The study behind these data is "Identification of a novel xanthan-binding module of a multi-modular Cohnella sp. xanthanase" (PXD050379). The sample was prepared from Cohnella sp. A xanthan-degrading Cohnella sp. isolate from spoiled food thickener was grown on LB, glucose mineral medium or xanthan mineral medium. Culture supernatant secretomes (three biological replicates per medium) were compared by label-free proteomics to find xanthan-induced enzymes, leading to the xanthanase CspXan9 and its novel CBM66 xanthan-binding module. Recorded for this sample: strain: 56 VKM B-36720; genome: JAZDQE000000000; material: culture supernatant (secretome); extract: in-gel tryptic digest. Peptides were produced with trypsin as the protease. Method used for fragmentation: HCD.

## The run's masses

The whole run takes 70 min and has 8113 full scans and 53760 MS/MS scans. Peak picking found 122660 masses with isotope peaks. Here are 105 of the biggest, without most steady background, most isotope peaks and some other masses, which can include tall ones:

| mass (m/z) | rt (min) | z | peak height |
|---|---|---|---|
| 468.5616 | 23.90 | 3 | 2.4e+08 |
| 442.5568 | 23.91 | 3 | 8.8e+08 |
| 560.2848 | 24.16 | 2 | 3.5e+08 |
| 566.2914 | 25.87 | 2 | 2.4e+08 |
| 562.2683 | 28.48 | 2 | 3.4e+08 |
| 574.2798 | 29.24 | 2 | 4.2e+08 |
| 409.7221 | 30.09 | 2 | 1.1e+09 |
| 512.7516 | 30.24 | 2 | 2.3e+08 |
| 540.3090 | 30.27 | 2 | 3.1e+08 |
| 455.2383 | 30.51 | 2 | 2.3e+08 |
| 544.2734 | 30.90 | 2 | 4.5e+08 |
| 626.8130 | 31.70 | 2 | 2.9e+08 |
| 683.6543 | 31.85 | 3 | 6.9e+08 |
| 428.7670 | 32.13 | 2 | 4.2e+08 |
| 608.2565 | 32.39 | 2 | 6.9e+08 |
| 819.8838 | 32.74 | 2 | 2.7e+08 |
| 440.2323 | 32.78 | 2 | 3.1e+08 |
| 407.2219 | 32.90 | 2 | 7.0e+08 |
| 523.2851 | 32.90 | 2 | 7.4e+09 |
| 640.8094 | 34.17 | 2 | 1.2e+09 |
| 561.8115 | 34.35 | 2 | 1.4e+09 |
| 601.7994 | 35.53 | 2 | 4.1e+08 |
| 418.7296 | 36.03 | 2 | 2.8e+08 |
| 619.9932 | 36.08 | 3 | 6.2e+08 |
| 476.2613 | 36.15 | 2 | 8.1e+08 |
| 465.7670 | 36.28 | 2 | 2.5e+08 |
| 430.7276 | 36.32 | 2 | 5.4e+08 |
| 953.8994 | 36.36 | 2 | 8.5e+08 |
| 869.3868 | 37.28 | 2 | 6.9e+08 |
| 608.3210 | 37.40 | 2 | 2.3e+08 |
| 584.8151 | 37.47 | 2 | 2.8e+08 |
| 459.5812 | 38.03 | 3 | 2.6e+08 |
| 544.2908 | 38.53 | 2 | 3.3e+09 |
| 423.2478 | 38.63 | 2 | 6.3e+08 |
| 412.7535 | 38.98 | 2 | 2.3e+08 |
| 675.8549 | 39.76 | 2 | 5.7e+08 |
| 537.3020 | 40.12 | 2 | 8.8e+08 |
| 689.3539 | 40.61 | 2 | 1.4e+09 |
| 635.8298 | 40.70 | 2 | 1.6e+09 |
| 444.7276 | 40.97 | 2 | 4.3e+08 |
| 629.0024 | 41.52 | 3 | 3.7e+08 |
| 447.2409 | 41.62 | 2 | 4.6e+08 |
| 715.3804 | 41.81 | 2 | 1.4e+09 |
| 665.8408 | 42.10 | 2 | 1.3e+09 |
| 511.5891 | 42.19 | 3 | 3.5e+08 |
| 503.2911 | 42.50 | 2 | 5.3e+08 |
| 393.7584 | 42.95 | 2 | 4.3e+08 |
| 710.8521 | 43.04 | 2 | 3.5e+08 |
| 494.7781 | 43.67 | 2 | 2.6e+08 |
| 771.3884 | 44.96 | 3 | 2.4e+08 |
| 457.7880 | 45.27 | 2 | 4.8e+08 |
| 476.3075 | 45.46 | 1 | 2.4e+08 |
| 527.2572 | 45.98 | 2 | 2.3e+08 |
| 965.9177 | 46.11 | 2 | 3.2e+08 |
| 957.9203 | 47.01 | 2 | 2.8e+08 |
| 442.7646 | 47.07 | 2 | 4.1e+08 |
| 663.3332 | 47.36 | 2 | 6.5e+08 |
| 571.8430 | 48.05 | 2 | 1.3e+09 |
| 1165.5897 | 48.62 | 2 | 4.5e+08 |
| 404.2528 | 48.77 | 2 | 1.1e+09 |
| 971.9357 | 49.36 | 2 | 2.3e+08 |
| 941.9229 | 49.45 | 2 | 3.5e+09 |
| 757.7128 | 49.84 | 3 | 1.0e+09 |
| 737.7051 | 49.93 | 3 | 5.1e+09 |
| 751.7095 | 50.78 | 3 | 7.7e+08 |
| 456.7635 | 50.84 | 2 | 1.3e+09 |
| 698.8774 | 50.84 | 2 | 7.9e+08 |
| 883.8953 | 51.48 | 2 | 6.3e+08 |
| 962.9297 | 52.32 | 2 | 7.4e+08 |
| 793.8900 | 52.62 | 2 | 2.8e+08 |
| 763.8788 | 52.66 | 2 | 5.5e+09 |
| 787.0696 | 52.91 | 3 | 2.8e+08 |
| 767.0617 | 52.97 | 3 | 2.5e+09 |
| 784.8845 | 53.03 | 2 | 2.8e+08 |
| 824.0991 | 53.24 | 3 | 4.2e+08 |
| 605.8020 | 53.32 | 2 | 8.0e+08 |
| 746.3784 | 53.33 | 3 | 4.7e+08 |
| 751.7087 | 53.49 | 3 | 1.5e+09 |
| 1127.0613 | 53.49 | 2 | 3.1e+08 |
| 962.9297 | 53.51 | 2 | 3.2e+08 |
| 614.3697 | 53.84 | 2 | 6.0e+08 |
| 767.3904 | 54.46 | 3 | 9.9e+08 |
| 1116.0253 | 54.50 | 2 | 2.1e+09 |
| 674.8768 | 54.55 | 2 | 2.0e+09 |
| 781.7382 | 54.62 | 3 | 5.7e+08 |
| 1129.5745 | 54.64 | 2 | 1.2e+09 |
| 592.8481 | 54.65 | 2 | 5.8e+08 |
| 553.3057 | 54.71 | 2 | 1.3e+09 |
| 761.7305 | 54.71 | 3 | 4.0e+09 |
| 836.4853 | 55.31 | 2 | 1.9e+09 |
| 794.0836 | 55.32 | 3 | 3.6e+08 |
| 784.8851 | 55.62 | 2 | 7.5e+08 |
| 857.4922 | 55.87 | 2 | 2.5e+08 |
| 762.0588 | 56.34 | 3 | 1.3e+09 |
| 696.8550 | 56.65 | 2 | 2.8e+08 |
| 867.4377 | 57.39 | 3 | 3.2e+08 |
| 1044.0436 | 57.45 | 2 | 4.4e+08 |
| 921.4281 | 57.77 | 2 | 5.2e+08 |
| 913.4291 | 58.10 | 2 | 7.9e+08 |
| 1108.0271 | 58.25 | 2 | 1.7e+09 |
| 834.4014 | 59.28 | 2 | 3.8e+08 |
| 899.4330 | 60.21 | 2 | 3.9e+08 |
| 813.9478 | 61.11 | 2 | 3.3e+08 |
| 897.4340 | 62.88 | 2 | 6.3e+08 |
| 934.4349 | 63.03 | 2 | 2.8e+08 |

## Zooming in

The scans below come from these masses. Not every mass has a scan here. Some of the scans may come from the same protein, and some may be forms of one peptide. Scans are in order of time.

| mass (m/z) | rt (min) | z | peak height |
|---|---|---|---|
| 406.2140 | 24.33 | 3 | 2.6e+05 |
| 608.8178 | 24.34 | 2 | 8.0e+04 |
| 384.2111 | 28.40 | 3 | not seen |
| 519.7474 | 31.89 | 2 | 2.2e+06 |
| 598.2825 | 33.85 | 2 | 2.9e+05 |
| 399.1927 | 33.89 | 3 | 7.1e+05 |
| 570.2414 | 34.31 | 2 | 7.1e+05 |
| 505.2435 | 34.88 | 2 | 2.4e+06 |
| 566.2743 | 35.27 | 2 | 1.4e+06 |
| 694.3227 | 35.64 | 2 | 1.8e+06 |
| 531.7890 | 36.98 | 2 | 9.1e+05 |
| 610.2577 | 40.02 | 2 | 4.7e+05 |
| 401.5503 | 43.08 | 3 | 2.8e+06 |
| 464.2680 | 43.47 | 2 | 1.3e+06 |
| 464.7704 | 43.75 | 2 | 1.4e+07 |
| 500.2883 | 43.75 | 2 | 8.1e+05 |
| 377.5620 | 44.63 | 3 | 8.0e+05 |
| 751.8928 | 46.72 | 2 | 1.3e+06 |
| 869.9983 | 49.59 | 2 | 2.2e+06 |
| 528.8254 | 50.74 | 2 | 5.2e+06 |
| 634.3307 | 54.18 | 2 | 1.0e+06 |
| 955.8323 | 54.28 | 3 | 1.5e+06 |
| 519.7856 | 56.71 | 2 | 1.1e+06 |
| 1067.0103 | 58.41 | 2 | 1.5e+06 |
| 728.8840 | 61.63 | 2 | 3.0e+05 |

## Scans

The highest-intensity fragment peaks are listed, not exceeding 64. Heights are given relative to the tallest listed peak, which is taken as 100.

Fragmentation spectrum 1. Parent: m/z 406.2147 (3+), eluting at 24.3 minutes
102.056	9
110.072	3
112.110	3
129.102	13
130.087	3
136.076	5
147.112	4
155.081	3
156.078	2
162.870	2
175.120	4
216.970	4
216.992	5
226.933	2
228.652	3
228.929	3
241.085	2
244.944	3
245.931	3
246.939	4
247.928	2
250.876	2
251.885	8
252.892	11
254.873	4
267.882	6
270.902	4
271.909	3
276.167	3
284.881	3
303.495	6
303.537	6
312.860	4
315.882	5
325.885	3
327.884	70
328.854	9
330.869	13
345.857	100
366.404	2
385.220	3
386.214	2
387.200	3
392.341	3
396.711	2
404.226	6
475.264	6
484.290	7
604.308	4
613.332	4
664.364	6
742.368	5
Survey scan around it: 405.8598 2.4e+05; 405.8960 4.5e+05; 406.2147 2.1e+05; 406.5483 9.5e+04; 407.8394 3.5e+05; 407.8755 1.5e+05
Proposed peptide: LRDVEEAQTR
Est. probability: 90%
Competing matches: nothing close
Source protein: Flagellar motor switch protein FliG (fliG, A0ABT6TIW1, Cohnella hashimotonis)
Annotated peaks:
m/z 102.056: imm E
m/z 175.120: y1
m/z 276.167: y2
m/z 385.220: b3
m/z 386.214: y3-H2O
m/z 387.200: y3-NH3
m/z 404.226: y3
m/z 475.264: y4
m/z 484.290: b4
m/z 604.308: y5
m/z 613.332: b5
m/z 742.368: b6

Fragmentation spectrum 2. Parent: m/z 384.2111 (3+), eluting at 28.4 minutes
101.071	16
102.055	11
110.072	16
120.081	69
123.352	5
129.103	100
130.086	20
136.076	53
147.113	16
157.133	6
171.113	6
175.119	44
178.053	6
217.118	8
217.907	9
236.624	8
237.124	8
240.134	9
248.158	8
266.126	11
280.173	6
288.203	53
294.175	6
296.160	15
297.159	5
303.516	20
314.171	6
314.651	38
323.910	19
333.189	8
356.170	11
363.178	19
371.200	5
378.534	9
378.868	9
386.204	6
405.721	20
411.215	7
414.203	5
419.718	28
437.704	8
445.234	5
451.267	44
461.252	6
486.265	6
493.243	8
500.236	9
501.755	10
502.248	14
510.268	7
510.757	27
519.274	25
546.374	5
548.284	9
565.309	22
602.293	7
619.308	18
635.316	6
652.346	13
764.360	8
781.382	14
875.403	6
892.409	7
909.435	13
Proposed peptide: IKQESNYLR
Est. probability: 99%
Competing matches: nothing close
Source protein: Sulfite reductase [NADPH] hemoprotein beta-component (cysI, A0ABT6THZ5, Cohnella hashimotonis)
Annotated peaks:
m/z 101.071: imm Q
m/z 102.055: imm E
m/z 136.076: imm Y
m/z 175.119: y1
m/z 288.203: y2
m/z 378.534: parent-NH3+++
m/z 378.868: parent-NH3+++ 13C
m/z 386.204: int KQE
m/z 451.267: y3
m/z 510.268: y8-H2O++
m/z 510.757: y8-NH3++
m/z 519.274: y8++
m/z 548.284: y4-NH3
m/z 565.309: y4
m/z 635.316: y5-NH3
m/z 652.346: y5
m/z 764.360: y6-NH3
m/z 781.382: y6
m/z 892.409: y7-NH3
m/z 909.435: y7

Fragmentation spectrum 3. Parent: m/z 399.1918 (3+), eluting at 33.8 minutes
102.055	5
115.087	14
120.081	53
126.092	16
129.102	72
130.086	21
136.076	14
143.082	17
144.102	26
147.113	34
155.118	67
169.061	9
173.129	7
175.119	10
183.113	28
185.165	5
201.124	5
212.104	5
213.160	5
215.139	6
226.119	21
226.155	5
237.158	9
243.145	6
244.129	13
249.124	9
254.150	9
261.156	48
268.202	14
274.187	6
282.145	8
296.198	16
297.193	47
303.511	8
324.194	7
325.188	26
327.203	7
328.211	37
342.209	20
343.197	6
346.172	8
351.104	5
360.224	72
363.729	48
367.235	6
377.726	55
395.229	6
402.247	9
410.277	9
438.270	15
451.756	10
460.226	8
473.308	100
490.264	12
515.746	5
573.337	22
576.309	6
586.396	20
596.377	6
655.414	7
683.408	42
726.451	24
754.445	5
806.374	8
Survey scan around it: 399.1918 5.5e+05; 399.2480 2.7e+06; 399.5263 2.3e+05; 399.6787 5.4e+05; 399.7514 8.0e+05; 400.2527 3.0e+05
Proposed peptide: FELDDGTDRK
Est. probability: 90%
Competing matches: nothing close
Source protein: UPF0473 protein KB449_17315 (KB449_17315, A0ABT6TIU1, Cohnella hashimotonis)
Annotated peaks:
m/z 102.055: imm E
m/z 120.081: imm F
m/z 129.102: y1-H2O
m/z 130.086: y1-NH3
m/z 147.113: y1
m/z 249.124: a2
m/z 346.172: y6++
m/z 460.226: y8++
m/z 515.746: y9-H2O++
m/z 576.309: y5
m/z 806.374: y7

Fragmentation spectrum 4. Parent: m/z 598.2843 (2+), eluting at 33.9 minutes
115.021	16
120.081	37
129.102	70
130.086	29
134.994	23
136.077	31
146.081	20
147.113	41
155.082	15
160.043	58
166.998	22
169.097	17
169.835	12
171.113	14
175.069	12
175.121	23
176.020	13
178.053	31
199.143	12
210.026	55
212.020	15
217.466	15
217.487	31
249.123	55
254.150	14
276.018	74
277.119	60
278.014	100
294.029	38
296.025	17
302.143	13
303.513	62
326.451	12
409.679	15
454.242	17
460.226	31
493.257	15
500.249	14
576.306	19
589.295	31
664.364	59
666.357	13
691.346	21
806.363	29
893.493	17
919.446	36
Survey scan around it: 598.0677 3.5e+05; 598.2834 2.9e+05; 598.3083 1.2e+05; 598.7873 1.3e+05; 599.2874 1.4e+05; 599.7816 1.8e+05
Same neutral mass as scan 3, in a different charge state and at about the same time. The peaks in common include scan 3's y1, y5, y7 and y8++.
Proposed peptide: FELDDGTDRK
Est. probability: 99%
Competing matches: nothing close
Source protein: UPF0473 protein KB449_17315 (KB449_17315, A0ABT6TIU1, Cohnella hashimotonis)
Annotated peaks:
m/z 120.081: imm F
m/z 129.102: y1-H2O
m/z 130.086: y1-NH3
m/z 147.113: y1
m/z 249.123: a2
m/z 277.119: b2
m/z 460.226: y8++
m/z 576.306: y5
m/z 806.363: y7
m/z 919.446: y8

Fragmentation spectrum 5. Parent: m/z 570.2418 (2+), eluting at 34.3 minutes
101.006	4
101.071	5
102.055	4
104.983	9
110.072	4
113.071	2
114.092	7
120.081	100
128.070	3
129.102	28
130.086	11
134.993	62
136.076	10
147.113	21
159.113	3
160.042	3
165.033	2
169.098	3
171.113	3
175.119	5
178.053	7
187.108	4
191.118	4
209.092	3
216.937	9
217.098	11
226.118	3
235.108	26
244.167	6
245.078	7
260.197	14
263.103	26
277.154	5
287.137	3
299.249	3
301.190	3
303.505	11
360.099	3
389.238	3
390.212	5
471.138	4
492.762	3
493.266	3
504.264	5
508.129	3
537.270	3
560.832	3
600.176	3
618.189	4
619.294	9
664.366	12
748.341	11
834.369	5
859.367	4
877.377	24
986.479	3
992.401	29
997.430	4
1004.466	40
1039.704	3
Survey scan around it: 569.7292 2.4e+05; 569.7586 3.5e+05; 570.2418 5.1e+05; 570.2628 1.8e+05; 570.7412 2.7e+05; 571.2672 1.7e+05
Proposed peptide: FDEEDDEIK
Est. probability: 99%
Competing matches: nothing close
Source protein: UPF0473 protein KB449_17315 (KB449_17315, A0ABT6TIU1, Cohnella hashimotonis)
Annotated peaks:
m/z 102.055: imm E
m/z 120.081: imm F
m/z 129.102: y1-H2O
m/z 130.086: y1-NH3
m/z 147.113: y1
m/z 235.108: a2
m/z 245.078: int DE
m/z 260.197: y2
m/z 263.103: b2
m/z 389.238: y3
m/z 504.264: y4
m/z 619.294: y5
m/z 748.341: y6
m/z 859.367: y7-H2O
m/z 877.377: y7
m/z 992.401: y8

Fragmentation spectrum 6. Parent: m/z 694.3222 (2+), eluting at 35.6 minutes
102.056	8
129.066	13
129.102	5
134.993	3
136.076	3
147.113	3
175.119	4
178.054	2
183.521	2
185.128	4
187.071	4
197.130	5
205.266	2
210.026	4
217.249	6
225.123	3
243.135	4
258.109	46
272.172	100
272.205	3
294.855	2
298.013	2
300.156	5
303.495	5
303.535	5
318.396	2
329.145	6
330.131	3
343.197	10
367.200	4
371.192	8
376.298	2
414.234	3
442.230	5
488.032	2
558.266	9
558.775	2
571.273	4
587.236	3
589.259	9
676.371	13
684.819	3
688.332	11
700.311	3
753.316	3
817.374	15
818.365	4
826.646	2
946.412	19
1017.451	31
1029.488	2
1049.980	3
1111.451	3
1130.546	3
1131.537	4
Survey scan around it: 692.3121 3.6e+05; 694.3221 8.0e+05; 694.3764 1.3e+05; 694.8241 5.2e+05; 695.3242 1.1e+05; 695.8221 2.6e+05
Proposed peptide: no reliable match

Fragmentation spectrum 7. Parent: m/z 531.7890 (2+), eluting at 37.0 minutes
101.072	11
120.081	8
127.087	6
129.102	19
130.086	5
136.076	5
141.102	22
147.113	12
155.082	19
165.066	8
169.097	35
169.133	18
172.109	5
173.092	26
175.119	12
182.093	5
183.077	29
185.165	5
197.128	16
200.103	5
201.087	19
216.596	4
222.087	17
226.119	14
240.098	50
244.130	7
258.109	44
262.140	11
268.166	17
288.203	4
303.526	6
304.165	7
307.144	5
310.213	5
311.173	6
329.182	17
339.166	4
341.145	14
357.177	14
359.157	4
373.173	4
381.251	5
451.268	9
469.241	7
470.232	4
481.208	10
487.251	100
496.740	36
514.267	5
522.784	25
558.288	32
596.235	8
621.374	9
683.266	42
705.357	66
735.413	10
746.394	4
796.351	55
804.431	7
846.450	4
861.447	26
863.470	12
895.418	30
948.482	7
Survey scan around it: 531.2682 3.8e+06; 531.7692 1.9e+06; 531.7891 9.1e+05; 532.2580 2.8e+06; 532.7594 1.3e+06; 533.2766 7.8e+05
Proposed peptide: QAQNGLYIR
Est. probability: 90%
Competing matches: nothing close
Source protein: Aspartate carbamoyltransferase (pyrB, A0ABT6TPK4, Cohnella hashimotonis)
Annotated peaks:
m/z 101.072: a1
m/z 136.076: imm Y
m/z 172.109: a2
m/z 175.119: y1
m/z 182.093: b2-H2O
m/z 183.077: b2-NH3
m/z 200.103: b2
m/z 288.203: y2
m/z 451.268: y3
m/z 481.208: b5-H2O
m/z 522.784: parent-H2O++
m/z 621.374: y5
m/z 735.413: y6
m/z 846.450: y7-NH3
m/z 863.470: y7

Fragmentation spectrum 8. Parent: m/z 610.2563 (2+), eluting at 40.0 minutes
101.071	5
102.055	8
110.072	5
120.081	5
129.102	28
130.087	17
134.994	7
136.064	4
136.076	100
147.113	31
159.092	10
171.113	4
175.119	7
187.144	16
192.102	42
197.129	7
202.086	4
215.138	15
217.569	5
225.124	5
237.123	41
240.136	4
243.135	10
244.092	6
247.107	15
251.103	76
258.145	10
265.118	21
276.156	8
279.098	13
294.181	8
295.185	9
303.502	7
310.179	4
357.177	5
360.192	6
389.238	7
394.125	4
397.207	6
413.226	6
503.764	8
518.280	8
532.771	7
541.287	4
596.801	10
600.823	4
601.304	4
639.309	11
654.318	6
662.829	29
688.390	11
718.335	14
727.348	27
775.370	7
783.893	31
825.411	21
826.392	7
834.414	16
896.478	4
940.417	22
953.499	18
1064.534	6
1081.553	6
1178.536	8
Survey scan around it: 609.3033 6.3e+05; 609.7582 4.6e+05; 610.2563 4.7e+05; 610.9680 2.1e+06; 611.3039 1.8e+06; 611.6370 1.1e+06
Proposed peptide: DYDWNQSYK picked at isotope +1
Est. probability: 99%
Competing matches: nothing close
Source protein: Stage II sporulation protein P (KB449_16995, A0ABT6TIM6, Cohnella hashimotonis)
Annotated peaks:
m/z 101.071: imm Q
m/z 129.102: y1-H2O
m/z 130.087: y1-NH3
m/z 136.076: imm Y
m/z 147.113: y1
m/z 159.092: imm W
m/z 251.103: a2
m/z 279.098: b2
m/z 310.179: y2
m/z 394.125: b3
m/z 397.207: y3
m/z 639.309: y5
m/z 940.417: y7

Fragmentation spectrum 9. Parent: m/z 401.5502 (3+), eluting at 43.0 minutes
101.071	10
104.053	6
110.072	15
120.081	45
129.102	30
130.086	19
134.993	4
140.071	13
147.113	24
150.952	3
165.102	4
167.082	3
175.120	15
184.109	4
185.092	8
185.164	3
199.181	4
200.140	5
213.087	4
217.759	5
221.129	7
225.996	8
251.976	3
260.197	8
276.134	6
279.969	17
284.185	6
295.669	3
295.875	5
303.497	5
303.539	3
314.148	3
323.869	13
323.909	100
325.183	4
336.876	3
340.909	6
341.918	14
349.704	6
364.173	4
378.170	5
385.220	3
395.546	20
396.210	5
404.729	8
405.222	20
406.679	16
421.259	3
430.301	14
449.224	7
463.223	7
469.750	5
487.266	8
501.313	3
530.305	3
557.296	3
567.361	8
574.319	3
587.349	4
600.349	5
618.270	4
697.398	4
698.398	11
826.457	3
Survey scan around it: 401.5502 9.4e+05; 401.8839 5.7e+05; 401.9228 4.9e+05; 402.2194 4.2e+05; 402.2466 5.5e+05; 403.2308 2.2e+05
Proposed peptide: QTFQMHGILK
Est. probability: 99%
Competing matches: nothing close
Source protein: Sulfite reductase [NADPH] hemoprotein beta-component (cysI, A0ABT6THZ5, Cohnella hashimotonis)
Annotated peaks:
m/z 101.071: a1
m/z 104.053: imm M
m/z 110.072: imm H
m/z 120.081: imm F
m/z 129.102: y1-H2O
m/z 130.086: y1-NH3
m/z 147.113: y1
m/z 213.087: b2-NH3
m/z 260.197: y2
m/z 276.134: int FQ
m/z 284.185: y5++
m/z 325.183: y8+++
m/z 349.704: y6++
m/z 378.170: b6-H2O++
m/z 395.546: parent-H2O+++
m/z 405.222: y7-NH3++
m/z 406.679: b7-H2O++
m/z 421.259: int HGIL
m/z 430.301: y4
m/z 463.223: b8-H2O++
m/z 487.266: y8++
m/z 567.361: y5
m/z 618.270: b5-H2O
m/z 698.398: y6
m/z 826.457: y7

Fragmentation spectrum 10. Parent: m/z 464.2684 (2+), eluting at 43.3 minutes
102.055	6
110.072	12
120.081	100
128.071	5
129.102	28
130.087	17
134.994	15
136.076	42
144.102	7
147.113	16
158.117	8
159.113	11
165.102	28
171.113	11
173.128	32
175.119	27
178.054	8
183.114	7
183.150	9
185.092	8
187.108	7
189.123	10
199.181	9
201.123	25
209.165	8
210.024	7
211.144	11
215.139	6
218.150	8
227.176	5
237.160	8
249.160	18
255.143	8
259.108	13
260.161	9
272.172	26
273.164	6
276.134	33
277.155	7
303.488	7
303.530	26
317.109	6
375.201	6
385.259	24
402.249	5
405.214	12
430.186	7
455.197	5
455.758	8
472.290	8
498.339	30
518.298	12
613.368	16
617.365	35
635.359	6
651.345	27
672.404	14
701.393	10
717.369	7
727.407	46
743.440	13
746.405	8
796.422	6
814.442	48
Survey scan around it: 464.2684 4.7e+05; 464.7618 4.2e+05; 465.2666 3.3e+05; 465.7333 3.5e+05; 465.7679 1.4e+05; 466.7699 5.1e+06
Proposed peptide: LSNDLLPR
Est. probability: 99%
Competing matches: nothing close
Source protein: Sulfite reductase [NADPH] hemoprotein beta-component (cysI, A0ABT6THZ5, Cohnella hashimotonis)
Annotated peaks:
m/z 173.128: a2
m/z 175.119: y1
m/z 183.114: b2-H2O
m/z 201.123: b2
m/z 255.143: y2-NH3
m/z 272.172: y2
m/z 317.109: int SND
m/z 385.259: y3
m/z 455.758: parent-NH3++
m/z 498.339: y4
m/z 613.368: y5
m/z 727.407: y6
m/z 796.422: y7-H2O
m/z 814.442: y7

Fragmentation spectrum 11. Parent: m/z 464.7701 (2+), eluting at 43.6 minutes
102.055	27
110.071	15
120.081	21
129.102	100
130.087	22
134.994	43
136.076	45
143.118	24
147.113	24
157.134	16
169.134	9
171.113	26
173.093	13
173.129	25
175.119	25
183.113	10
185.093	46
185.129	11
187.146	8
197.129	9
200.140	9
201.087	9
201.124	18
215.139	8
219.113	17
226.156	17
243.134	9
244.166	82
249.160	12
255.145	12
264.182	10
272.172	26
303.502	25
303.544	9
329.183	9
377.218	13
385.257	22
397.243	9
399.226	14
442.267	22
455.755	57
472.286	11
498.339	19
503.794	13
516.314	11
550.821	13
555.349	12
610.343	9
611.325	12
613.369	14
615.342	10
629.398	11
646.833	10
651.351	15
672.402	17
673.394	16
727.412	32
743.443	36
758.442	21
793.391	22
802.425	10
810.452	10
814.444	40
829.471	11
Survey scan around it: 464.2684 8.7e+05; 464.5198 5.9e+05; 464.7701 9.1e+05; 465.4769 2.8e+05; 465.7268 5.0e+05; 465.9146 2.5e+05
Proposed peptide: LSNDLLPR picked at isotope +1
Est. probability: 99%
Competing matches: nothing close
Source protein: Sulfite reductase [NADPH] hemoprotein beta-component (cysI, A0ABT6THZ5, Cohnella hashimotonis)
Annotated peaks:
m/z 173.129: a2
m/z 175.119: y1
m/z 183.113: b2-H2O
m/z 201.124: b2
m/z 255.145: y2-NH3
m/z 272.172: y2
m/z 385.257: y3
m/z 455.755: parent-NH3++
m/z 498.339: y4
m/z 613.369: y5
m/z 727.412: y6
m/z 814.444: y7

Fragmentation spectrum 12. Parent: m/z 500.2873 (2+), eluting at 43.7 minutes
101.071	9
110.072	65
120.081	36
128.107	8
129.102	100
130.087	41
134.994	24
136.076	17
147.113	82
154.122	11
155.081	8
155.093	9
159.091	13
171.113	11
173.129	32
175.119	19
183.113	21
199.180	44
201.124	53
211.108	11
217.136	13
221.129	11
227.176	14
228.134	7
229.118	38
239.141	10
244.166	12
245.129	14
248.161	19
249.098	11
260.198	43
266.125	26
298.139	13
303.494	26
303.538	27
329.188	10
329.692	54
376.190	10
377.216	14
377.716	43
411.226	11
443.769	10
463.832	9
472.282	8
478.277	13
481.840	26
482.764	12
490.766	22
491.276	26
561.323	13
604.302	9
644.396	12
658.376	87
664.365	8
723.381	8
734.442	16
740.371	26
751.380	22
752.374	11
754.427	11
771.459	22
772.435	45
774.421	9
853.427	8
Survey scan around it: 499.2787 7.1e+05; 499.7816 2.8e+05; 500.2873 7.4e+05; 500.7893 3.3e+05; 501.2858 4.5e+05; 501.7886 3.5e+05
Proposed peptide: HQVIFDLK
Est. probability: 95%
Competing matches: nothing close
Source protein: Dabb family protein (KB449_21855, A0ABT6TL76, Cohnella hashimotonis)
Annotated peaks:
m/z 101.071: imm Q
m/z 110.072: imm H
m/z 120.081: imm F
m/z 129.102: y1-H2O
m/z 130.087: y1-NH3
m/z 147.113: y1
m/z 249.098: b2-NH3
m/z 260.198: y2
m/z 266.125: b2
m/z 478.277: b4
m/z 491.276: parent-H2O++
m/z 734.442: y6
m/z 740.371: b6

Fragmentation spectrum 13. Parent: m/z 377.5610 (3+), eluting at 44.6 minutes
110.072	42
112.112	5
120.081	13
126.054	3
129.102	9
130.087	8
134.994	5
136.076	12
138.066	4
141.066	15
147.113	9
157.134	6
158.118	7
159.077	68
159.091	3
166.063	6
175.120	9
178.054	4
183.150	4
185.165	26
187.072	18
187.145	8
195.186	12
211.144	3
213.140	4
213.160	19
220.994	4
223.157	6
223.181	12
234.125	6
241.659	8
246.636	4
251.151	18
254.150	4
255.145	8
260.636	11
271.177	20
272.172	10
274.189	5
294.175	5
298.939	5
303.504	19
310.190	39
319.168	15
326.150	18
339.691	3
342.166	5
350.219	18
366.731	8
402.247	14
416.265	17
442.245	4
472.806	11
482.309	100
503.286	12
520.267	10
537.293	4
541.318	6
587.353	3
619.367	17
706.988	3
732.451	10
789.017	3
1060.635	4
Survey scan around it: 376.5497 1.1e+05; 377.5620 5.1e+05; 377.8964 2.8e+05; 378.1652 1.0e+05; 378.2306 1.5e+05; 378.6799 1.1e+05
Proposed peptide: DAIVLHPLPR
Est. probability: 99%
Competing matches: nothing close
Source protein: Aspartate carbamoyltransferase (pyrB, A0ABT6TPK4, Cohnella hashimotonis)
Annotated peaks:
m/z 110.072: imm H
m/z 159.077: a2
m/z 175.120: y1
m/z 183.150: int PL-CO
m/z 185.165: int IV-CO
m/z 187.072: b2
m/z 211.144: int PL
m/z 213.160: int IV
m/z 223.157: int LH-CO
m/z 241.659: y4++
m/z 251.151: int LH
m/z 255.145: y2-NH3
m/z 272.172: y2
m/z 310.190: y5++
m/z 350.219: int VLH
m/z 366.731: y6++
m/z 416.265: y7++
m/z 472.806: y8++
m/z 482.309: y4
m/z 619.367: y5
m/z 732.451: y6

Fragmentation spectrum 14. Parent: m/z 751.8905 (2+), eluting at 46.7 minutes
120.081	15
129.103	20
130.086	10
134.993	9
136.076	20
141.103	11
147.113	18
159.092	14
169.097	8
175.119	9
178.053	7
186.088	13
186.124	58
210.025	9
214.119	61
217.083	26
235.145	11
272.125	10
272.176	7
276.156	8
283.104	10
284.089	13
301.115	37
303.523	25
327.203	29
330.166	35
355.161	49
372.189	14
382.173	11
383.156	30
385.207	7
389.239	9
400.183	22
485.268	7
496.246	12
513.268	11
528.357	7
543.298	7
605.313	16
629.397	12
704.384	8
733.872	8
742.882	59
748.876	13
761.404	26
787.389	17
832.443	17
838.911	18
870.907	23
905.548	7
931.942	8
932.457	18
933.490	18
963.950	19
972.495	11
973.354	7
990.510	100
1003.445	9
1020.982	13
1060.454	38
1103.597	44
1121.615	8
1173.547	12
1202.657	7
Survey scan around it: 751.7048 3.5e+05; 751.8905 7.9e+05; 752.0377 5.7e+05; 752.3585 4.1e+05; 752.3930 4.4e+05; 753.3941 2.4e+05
Proposed peptide: QGDVLGTAGVSELEK
Est. probability: 99%
Competing matches: nothing close
Source protein: M23 family metallopeptidase (KB449_35410, A0ABT6TTU0, Cohnella hashimotonis)
Annotated peaks:
m/z 129.103: y1-H2O
m/z 130.086: y1-NH3
m/z 147.113: y1
m/z 186.088: b2
m/z 217.083: int SE
m/z 272.125: int GDV
m/z 276.156: y2
m/z 283.104: b3-H2O
m/z 284.089: b3-NH3
m/z 301.115: b3
m/z 330.166: int SEL
m/z 372.189: a4
m/z 382.173: b4-H2O
m/z 383.156: b4-NH3
m/z 385.207: int GDVL
m/z 389.239: y3
m/z 400.183: b4
m/z 496.246: b5-NH3
m/z 513.268: b5
m/z 543.298: y11-H2O++
m/z 605.313: y5
m/z 704.384: y6
m/z 742.882: parent-H2O++
m/z 761.404: y7
m/z 832.443: y8
m/z 933.490: y9
m/z 972.495: y10-H2O
m/z 990.510: y10
m/z 1103.597: y11
m/z 1202.657: y12

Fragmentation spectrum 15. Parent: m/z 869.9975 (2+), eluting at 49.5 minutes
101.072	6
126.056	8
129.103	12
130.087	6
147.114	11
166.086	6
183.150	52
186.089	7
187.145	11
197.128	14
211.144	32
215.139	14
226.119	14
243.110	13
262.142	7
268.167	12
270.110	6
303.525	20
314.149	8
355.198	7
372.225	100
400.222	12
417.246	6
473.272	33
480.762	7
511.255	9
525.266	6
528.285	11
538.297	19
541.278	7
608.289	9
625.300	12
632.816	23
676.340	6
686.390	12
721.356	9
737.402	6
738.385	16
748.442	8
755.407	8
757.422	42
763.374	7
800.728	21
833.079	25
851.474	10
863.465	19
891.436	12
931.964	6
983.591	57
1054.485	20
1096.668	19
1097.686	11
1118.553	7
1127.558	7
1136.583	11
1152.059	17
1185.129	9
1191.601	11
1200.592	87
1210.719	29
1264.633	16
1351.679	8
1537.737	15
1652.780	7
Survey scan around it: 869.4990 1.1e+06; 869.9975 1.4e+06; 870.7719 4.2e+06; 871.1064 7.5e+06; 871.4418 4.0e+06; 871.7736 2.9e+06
Proposed peptide: LTANQNLIIADVTPQK
Est. probability: 90%
Competing matches: nothing close
Source protein: Sulfite reductase [NADPH] hemoprotein beta-component (cysI, A0ABT6THZ5, Cohnella hashimotonis)
Annotated peaks:
m/z 101.072: imm Q
m/z 129.103: y1-H2O
m/z 130.087: y1-NH3
m/z 147.114: y1
m/z 187.145: a2
m/z 197.128: b2-H2O
m/z 215.139: b2
m/z 268.167: b3-H2O
m/z 314.149: int ANQ
m/z 355.198: y3-NH3
m/z 372.225: y3
m/z 400.222: b4
m/z 473.272: y4
m/z 511.255: b5-NH3
m/z 528.285: b5
m/z 625.300: b6-NH3
m/z 737.402: b7-H2O
m/z 738.385: b7-NH3
m/z 755.407: b7
m/z 851.474: b8-NH3

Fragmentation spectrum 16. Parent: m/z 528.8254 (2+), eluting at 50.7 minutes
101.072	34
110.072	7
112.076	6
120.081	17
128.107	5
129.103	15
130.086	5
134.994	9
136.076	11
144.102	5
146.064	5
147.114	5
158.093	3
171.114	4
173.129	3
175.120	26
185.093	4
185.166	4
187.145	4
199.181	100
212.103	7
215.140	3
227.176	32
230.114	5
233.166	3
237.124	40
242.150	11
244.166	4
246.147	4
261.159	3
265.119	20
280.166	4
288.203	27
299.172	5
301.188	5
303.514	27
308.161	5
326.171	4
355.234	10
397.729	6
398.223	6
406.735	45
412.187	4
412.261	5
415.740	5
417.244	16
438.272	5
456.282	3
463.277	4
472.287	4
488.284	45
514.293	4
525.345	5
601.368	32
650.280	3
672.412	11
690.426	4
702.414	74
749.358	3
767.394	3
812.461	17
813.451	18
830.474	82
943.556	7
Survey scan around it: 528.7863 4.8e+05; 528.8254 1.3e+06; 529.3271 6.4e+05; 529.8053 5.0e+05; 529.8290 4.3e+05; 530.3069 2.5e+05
Proposed peptide: IIQTNLQVK
Est. probability: 90%
Competing matches: nothing close
Source protein: Beta-galactosidase trimerisation domain-containing protein (KB449_33940, A0ABT6TT18, Cohnella hashimotonis)
Annotated peaks:
m/z 101.072: imm Q
m/z 129.103: y1-H2O
m/z 130.086: y1-NH3
m/z 147.114: y1
m/z 199.181: a2
m/z 212.103: int QT-H2O
m/z 227.176: b2
m/z 230.114: int QT
m/z 242.150: int IQ
m/z 244.166: y4++
m/z 301.188: y5++
m/z 355.234: b3
m/z 406.735: y7-H2O++
m/z 415.740: y7++
m/z 438.272: b4-H2O
m/z 456.282: b4
m/z 463.277: y8-H2O++
m/z 472.287: y8++
m/z 601.368: y5
m/z 702.414: y6
m/z 812.461: y7-H2O
m/z 813.451: y7-NH3
m/z 830.474: y7
m/z 943.556: y8

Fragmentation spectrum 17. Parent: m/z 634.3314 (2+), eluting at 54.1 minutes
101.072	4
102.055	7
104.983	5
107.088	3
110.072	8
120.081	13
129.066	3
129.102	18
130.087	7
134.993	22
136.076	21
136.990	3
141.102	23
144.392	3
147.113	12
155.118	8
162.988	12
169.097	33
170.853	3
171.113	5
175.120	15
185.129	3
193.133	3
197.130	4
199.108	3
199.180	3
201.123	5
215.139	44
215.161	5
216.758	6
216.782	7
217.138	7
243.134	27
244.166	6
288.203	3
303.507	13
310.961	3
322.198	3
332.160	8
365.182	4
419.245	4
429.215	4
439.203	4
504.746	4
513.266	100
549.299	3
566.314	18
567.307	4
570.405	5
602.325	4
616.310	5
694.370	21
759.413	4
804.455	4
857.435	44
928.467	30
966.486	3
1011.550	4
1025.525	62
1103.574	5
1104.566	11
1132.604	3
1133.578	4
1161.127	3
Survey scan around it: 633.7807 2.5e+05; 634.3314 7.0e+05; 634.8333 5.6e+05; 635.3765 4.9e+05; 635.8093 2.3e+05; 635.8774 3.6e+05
Proposed peptide: LEPAYQFMLR
Est. probability: 99%
Competing matches: nothing close
Source protein: Sulfite reductase [NADPH] hemoprotein beta-component (cysI, A0ABT6THZ5, Cohnella hashimotonis)
Annotated peaks:
m/z 101.072: imm Q
m/z 102.055: imm E
m/z 120.081: imm F
m/z 136.076: imm Y
m/z 141.102: int PA-CO
m/z 169.097: int PA
m/z 175.120: y1
m/z 215.139: a2
m/z 243.134: b2
m/z 288.203: y2
m/z 332.160: int PAY
m/z 419.245: y3
m/z 429.215: y6++
m/z 504.746: y8-NH3++
m/z 513.266: y8++
m/z 566.314: y4
m/z 694.370: y5
m/z 857.435: y6
m/z 928.467: y7
m/z 1025.525: y8

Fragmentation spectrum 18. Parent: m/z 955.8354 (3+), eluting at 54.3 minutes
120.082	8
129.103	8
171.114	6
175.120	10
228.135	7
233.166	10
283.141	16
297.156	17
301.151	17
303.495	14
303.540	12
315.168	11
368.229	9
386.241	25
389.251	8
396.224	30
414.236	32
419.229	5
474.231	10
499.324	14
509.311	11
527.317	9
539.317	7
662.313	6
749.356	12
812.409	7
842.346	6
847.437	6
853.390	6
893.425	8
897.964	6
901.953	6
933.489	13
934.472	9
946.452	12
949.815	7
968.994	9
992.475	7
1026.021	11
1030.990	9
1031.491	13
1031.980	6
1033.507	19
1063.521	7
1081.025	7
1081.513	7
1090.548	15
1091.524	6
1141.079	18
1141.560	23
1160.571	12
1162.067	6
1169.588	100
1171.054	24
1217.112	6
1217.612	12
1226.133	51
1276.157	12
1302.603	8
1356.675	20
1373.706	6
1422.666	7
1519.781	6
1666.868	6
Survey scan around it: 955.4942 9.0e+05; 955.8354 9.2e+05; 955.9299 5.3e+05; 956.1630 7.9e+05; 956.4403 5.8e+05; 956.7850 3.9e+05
Proposed peptide: LGGSVIGTENAAQFSSAIKGETLEDTIR picked at isotope +1
Est. probability: 99%
Competing matches: nothing close
Source protein: Aspartate carbamoyltransferase (pyrB, A0ABT6TPK4, Cohnella hashimotonis)
Annotated peaks:
m/z 120.082: imm F
m/z 171.114: b2
m/z 175.120: y1
m/z 228.135: b3
m/z 297.156: b4-H2O
m/z 301.151: int GGSV
m/z 315.168: b4
m/z 386.241: a5
m/z 389.251: y3
m/z 396.224: b5-H2O
m/z 414.236: b5
m/z 499.324: a6
m/z 509.311: b6-H2O
m/z 527.317: b6
m/z 847.437: y7
m/z 897.964: y16++
m/z 933.489: y17++
m/z 949.815: parent-NH3+++
m/z 968.994: y18++
m/z 1026.021: y19++
m/z 1033.507: y9
m/z 1090.548: y20++
m/z 1141.079: y21++
m/z 1160.571: y22-H2O++
m/z 1169.588: y22++
m/z 1217.112: y23-H2O++
m/z 1217.612: y23-NH3++
m/z 1226.133: y23++
m/z 1519.781: y14
m/z 1666.868: y15

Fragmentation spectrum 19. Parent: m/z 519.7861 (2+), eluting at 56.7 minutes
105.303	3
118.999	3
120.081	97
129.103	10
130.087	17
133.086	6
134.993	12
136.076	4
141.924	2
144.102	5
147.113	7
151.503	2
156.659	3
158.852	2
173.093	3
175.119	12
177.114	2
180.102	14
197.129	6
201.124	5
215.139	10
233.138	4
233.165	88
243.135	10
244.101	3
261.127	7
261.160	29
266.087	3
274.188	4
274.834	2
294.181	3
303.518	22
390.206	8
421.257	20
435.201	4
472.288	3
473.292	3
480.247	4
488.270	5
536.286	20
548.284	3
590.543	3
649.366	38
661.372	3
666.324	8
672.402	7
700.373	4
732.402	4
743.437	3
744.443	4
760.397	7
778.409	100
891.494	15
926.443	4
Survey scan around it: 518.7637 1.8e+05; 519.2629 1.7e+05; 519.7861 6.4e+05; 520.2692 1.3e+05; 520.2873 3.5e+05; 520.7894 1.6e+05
Proposed peptide: FLEIDFVR
Est. probability: 99%
Competing matches: nothing close
Source protein: Dabb family protein (KB449_21855, A0ABT6TL76, Cohnella hashimotonis)
Annotated peaks:
m/z 120.081: imm F
m/z 175.119: y1
m/z 215.139: int LE-CO
m/z 233.165: a2
m/z 243.135: int LE
m/z 261.160: b2
m/z 274.188: y2
m/z 390.206: b3
m/z 421.257: y3
m/z 536.286: y4
m/z 649.366: y5
m/z 760.397: y6-H2O
m/z 778.409: y6
m/z 891.494: y7

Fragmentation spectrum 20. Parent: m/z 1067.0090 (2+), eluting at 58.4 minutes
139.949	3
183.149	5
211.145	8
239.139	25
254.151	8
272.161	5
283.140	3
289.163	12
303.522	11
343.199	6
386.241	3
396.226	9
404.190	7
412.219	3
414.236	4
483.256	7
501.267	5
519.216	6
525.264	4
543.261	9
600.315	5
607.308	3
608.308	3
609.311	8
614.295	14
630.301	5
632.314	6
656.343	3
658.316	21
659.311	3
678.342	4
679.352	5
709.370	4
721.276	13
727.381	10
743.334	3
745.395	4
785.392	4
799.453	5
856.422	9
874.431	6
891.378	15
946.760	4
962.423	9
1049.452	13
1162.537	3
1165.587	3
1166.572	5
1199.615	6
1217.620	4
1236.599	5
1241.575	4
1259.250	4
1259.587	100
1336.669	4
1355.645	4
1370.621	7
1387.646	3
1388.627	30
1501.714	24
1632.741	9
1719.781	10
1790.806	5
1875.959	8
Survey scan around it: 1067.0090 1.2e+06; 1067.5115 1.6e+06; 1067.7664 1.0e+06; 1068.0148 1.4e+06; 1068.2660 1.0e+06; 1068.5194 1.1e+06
Proposed peptide: GTLAASMLEPISAGISDDDNR
Est. probability: 99%
Competing matches: nothing close
Source protein: Sulfite reductase [NADPH] hemoprotein beta-component (cysI, A0ABT6THZ5, Cohnella hashimotonis)
Annotated peaks:
m/z 183.149: int PI-CO
m/z 211.145: int PI
m/z 254.151: b3-H2O
m/z 272.161: b3
m/z 289.163: y2
m/z 343.199: b4
m/z 386.241: a5
m/z 396.226: b5-H2O
m/z 404.190: y3
m/z 414.236: b5
m/z 483.256: b6-H2O
m/z 501.267: b6
m/z 519.216: y4
m/z 614.295: b7-H2O
m/z 630.301: y12++
m/z 632.314: b7
m/z 721.276: y6
m/z 727.381: b8-H2O
m/z 745.395: b8
m/z 856.422: b9-H2O
m/z 874.431: b9
m/z 891.378: y8
m/z 962.423: y9
m/z 1049.452: y10
m/z 1162.537: y11
m/z 1241.575: y12-H2O
m/z 1259.587: y12
m/z 1370.621: y13-H2O
m/z 1388.627: y13
m/z 1501.714: y14
m/z 1632.741: y15
m/z 1719.781: y16
m/z 1790.806: y17

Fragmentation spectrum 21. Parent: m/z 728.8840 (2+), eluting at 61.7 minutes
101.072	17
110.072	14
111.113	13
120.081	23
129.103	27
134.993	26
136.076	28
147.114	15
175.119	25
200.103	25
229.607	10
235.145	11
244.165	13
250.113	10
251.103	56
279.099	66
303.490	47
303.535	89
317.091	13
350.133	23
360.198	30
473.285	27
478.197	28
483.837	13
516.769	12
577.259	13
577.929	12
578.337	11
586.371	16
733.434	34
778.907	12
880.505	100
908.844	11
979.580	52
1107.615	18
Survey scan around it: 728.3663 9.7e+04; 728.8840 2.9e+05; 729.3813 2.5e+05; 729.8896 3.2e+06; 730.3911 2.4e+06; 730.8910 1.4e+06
Proposed peptide: DYAQVFFIIGQR
Est. probability: 99%
Competing matches: nothing close
Source protein: Stage II sporulation protein P (KB449_16995, A0ABT6TIM6, Cohnella hashimotonis)
Annotated peaks:
m/z 101.072: imm Q
m/z 120.081: imm F
m/z 136.076: imm Y
m/z 175.119: y1
m/z 200.103: int AQ
m/z 251.103: a2
m/z 279.099: b2
m/z 350.133: b3
m/z 360.198: y3
m/z 473.285: y4
m/z 478.197: b4
m/z 577.259: b5
m/z 586.371: y5
m/z 733.434: y6
m/z 880.505: y7
m/z 979.580: y8
m/z 1107.615: y9

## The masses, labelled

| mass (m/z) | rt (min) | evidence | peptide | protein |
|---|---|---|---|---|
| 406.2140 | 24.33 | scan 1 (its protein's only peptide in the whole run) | LRDVEEAQTR | fliG (rests on one peptide) |
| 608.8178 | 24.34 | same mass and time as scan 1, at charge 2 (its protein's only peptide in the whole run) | LRDVEEAQTR | fliG (rests on one peptide) |
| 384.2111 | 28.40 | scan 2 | IKQESNYLR | cysI |
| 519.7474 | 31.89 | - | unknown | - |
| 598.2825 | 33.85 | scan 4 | FELDDGTDRK | UPF0473 protein KB449_17315 (A0ABT6TIU1) |
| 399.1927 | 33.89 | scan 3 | FELDDGTDRK | UPF0473 protein KB449_17315 (A0ABT6TIU1) |
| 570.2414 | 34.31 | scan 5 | FDEEDDEIK | UPF0473 protein KB449_17315 (A0ABT6TIU1) |
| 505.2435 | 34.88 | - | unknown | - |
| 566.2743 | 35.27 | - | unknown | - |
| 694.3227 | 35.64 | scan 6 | unknown | - |
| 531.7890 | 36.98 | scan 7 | QAQNGLYIR | pyrB |
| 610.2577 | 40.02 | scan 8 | DYDWNQSYK picked at isotope +1 | Stage II sporulation protein P (A0ABT6TIM6) |
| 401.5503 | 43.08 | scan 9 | QTFQMHGILK | cysI |
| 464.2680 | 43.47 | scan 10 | LSNDLLPR | cysI |
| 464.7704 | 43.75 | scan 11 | LSNDLLPR picked at isotope +1 | cysI |
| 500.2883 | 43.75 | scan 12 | HQVIFDLK | Dabb family protein (A0ABT6TL76) |
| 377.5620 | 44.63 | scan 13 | DAIVLHPLPR | pyrB |
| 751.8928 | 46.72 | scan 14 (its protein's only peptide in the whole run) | QGDVLGTAGVSELEK | M23 family metallopeptidase (A0ABT6TTU0) (rests on one peptide) |
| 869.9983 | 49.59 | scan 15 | LTANQNLIIADVTPQK | cysI |
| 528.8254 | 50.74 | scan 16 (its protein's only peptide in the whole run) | IIQTNLQVK | Beta-galactosidase trimerisation domain-containing protein (A0ABT6TT18) (rests on one peptide) |
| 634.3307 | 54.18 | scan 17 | LEPAYQFMLR | cysI |
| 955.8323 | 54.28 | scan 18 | LGGSVIGTENAAQFSSAIKGETLEDTIR picked at isotope +1 | pyrB |
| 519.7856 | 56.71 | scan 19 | FLEIDFVR | Dabb family protein (A0ABT6TL76) |
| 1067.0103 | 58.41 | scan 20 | GTLAASMLEPISAGISDDDNR | cysI |
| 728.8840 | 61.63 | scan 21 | DYAQVFFIIGQR | Stage II sporulation protein P (A0ABT6TIM6) |

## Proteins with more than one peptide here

- Scans 2, 9, 10, 11, 15, 17 and 20: 6 peptides of Sulfite reductase [NADPH] hemoprotein beta-component (cysI, A0ABT6THZ5, Cohnella hashimotonis). These scans cover residues 19-48, 72-81, 115-124, 174-181 and 395-410 of its 574 residues.
- Scans 3, 4 and 5: 2 peptides of UPF0473 protein KB449_17315 (KB449_17315, A0ABT6TIU1, Cohnella hashimotonis). These scans cover residues 33-42 and 63-71 of its 101 residues.
- Scans 7, 13 and 18: 3 peptides of Aspartate carbamoyltransferase (pyrB, A0ABT6TPK4, Cohnella hashimotonis). These scans cover residues 70-97, 264-273 and 292-300 of its 311 residues.
- Scans 8 and 21: 2 peptides of Stage II sporulation protein P (KB449_16995, A0ABT6TIM6, Cohnella hashimotonis). These scans cover residues 271-279 and 319-330 of its 429 residues.
- Scans 12 and 19: 2 peptides of Dabb family protein (KB449_21855, A0ABT6TL76, Cohnella hashimotonis). These scans cover residues 11-18 and 96-103 of its 115 residues.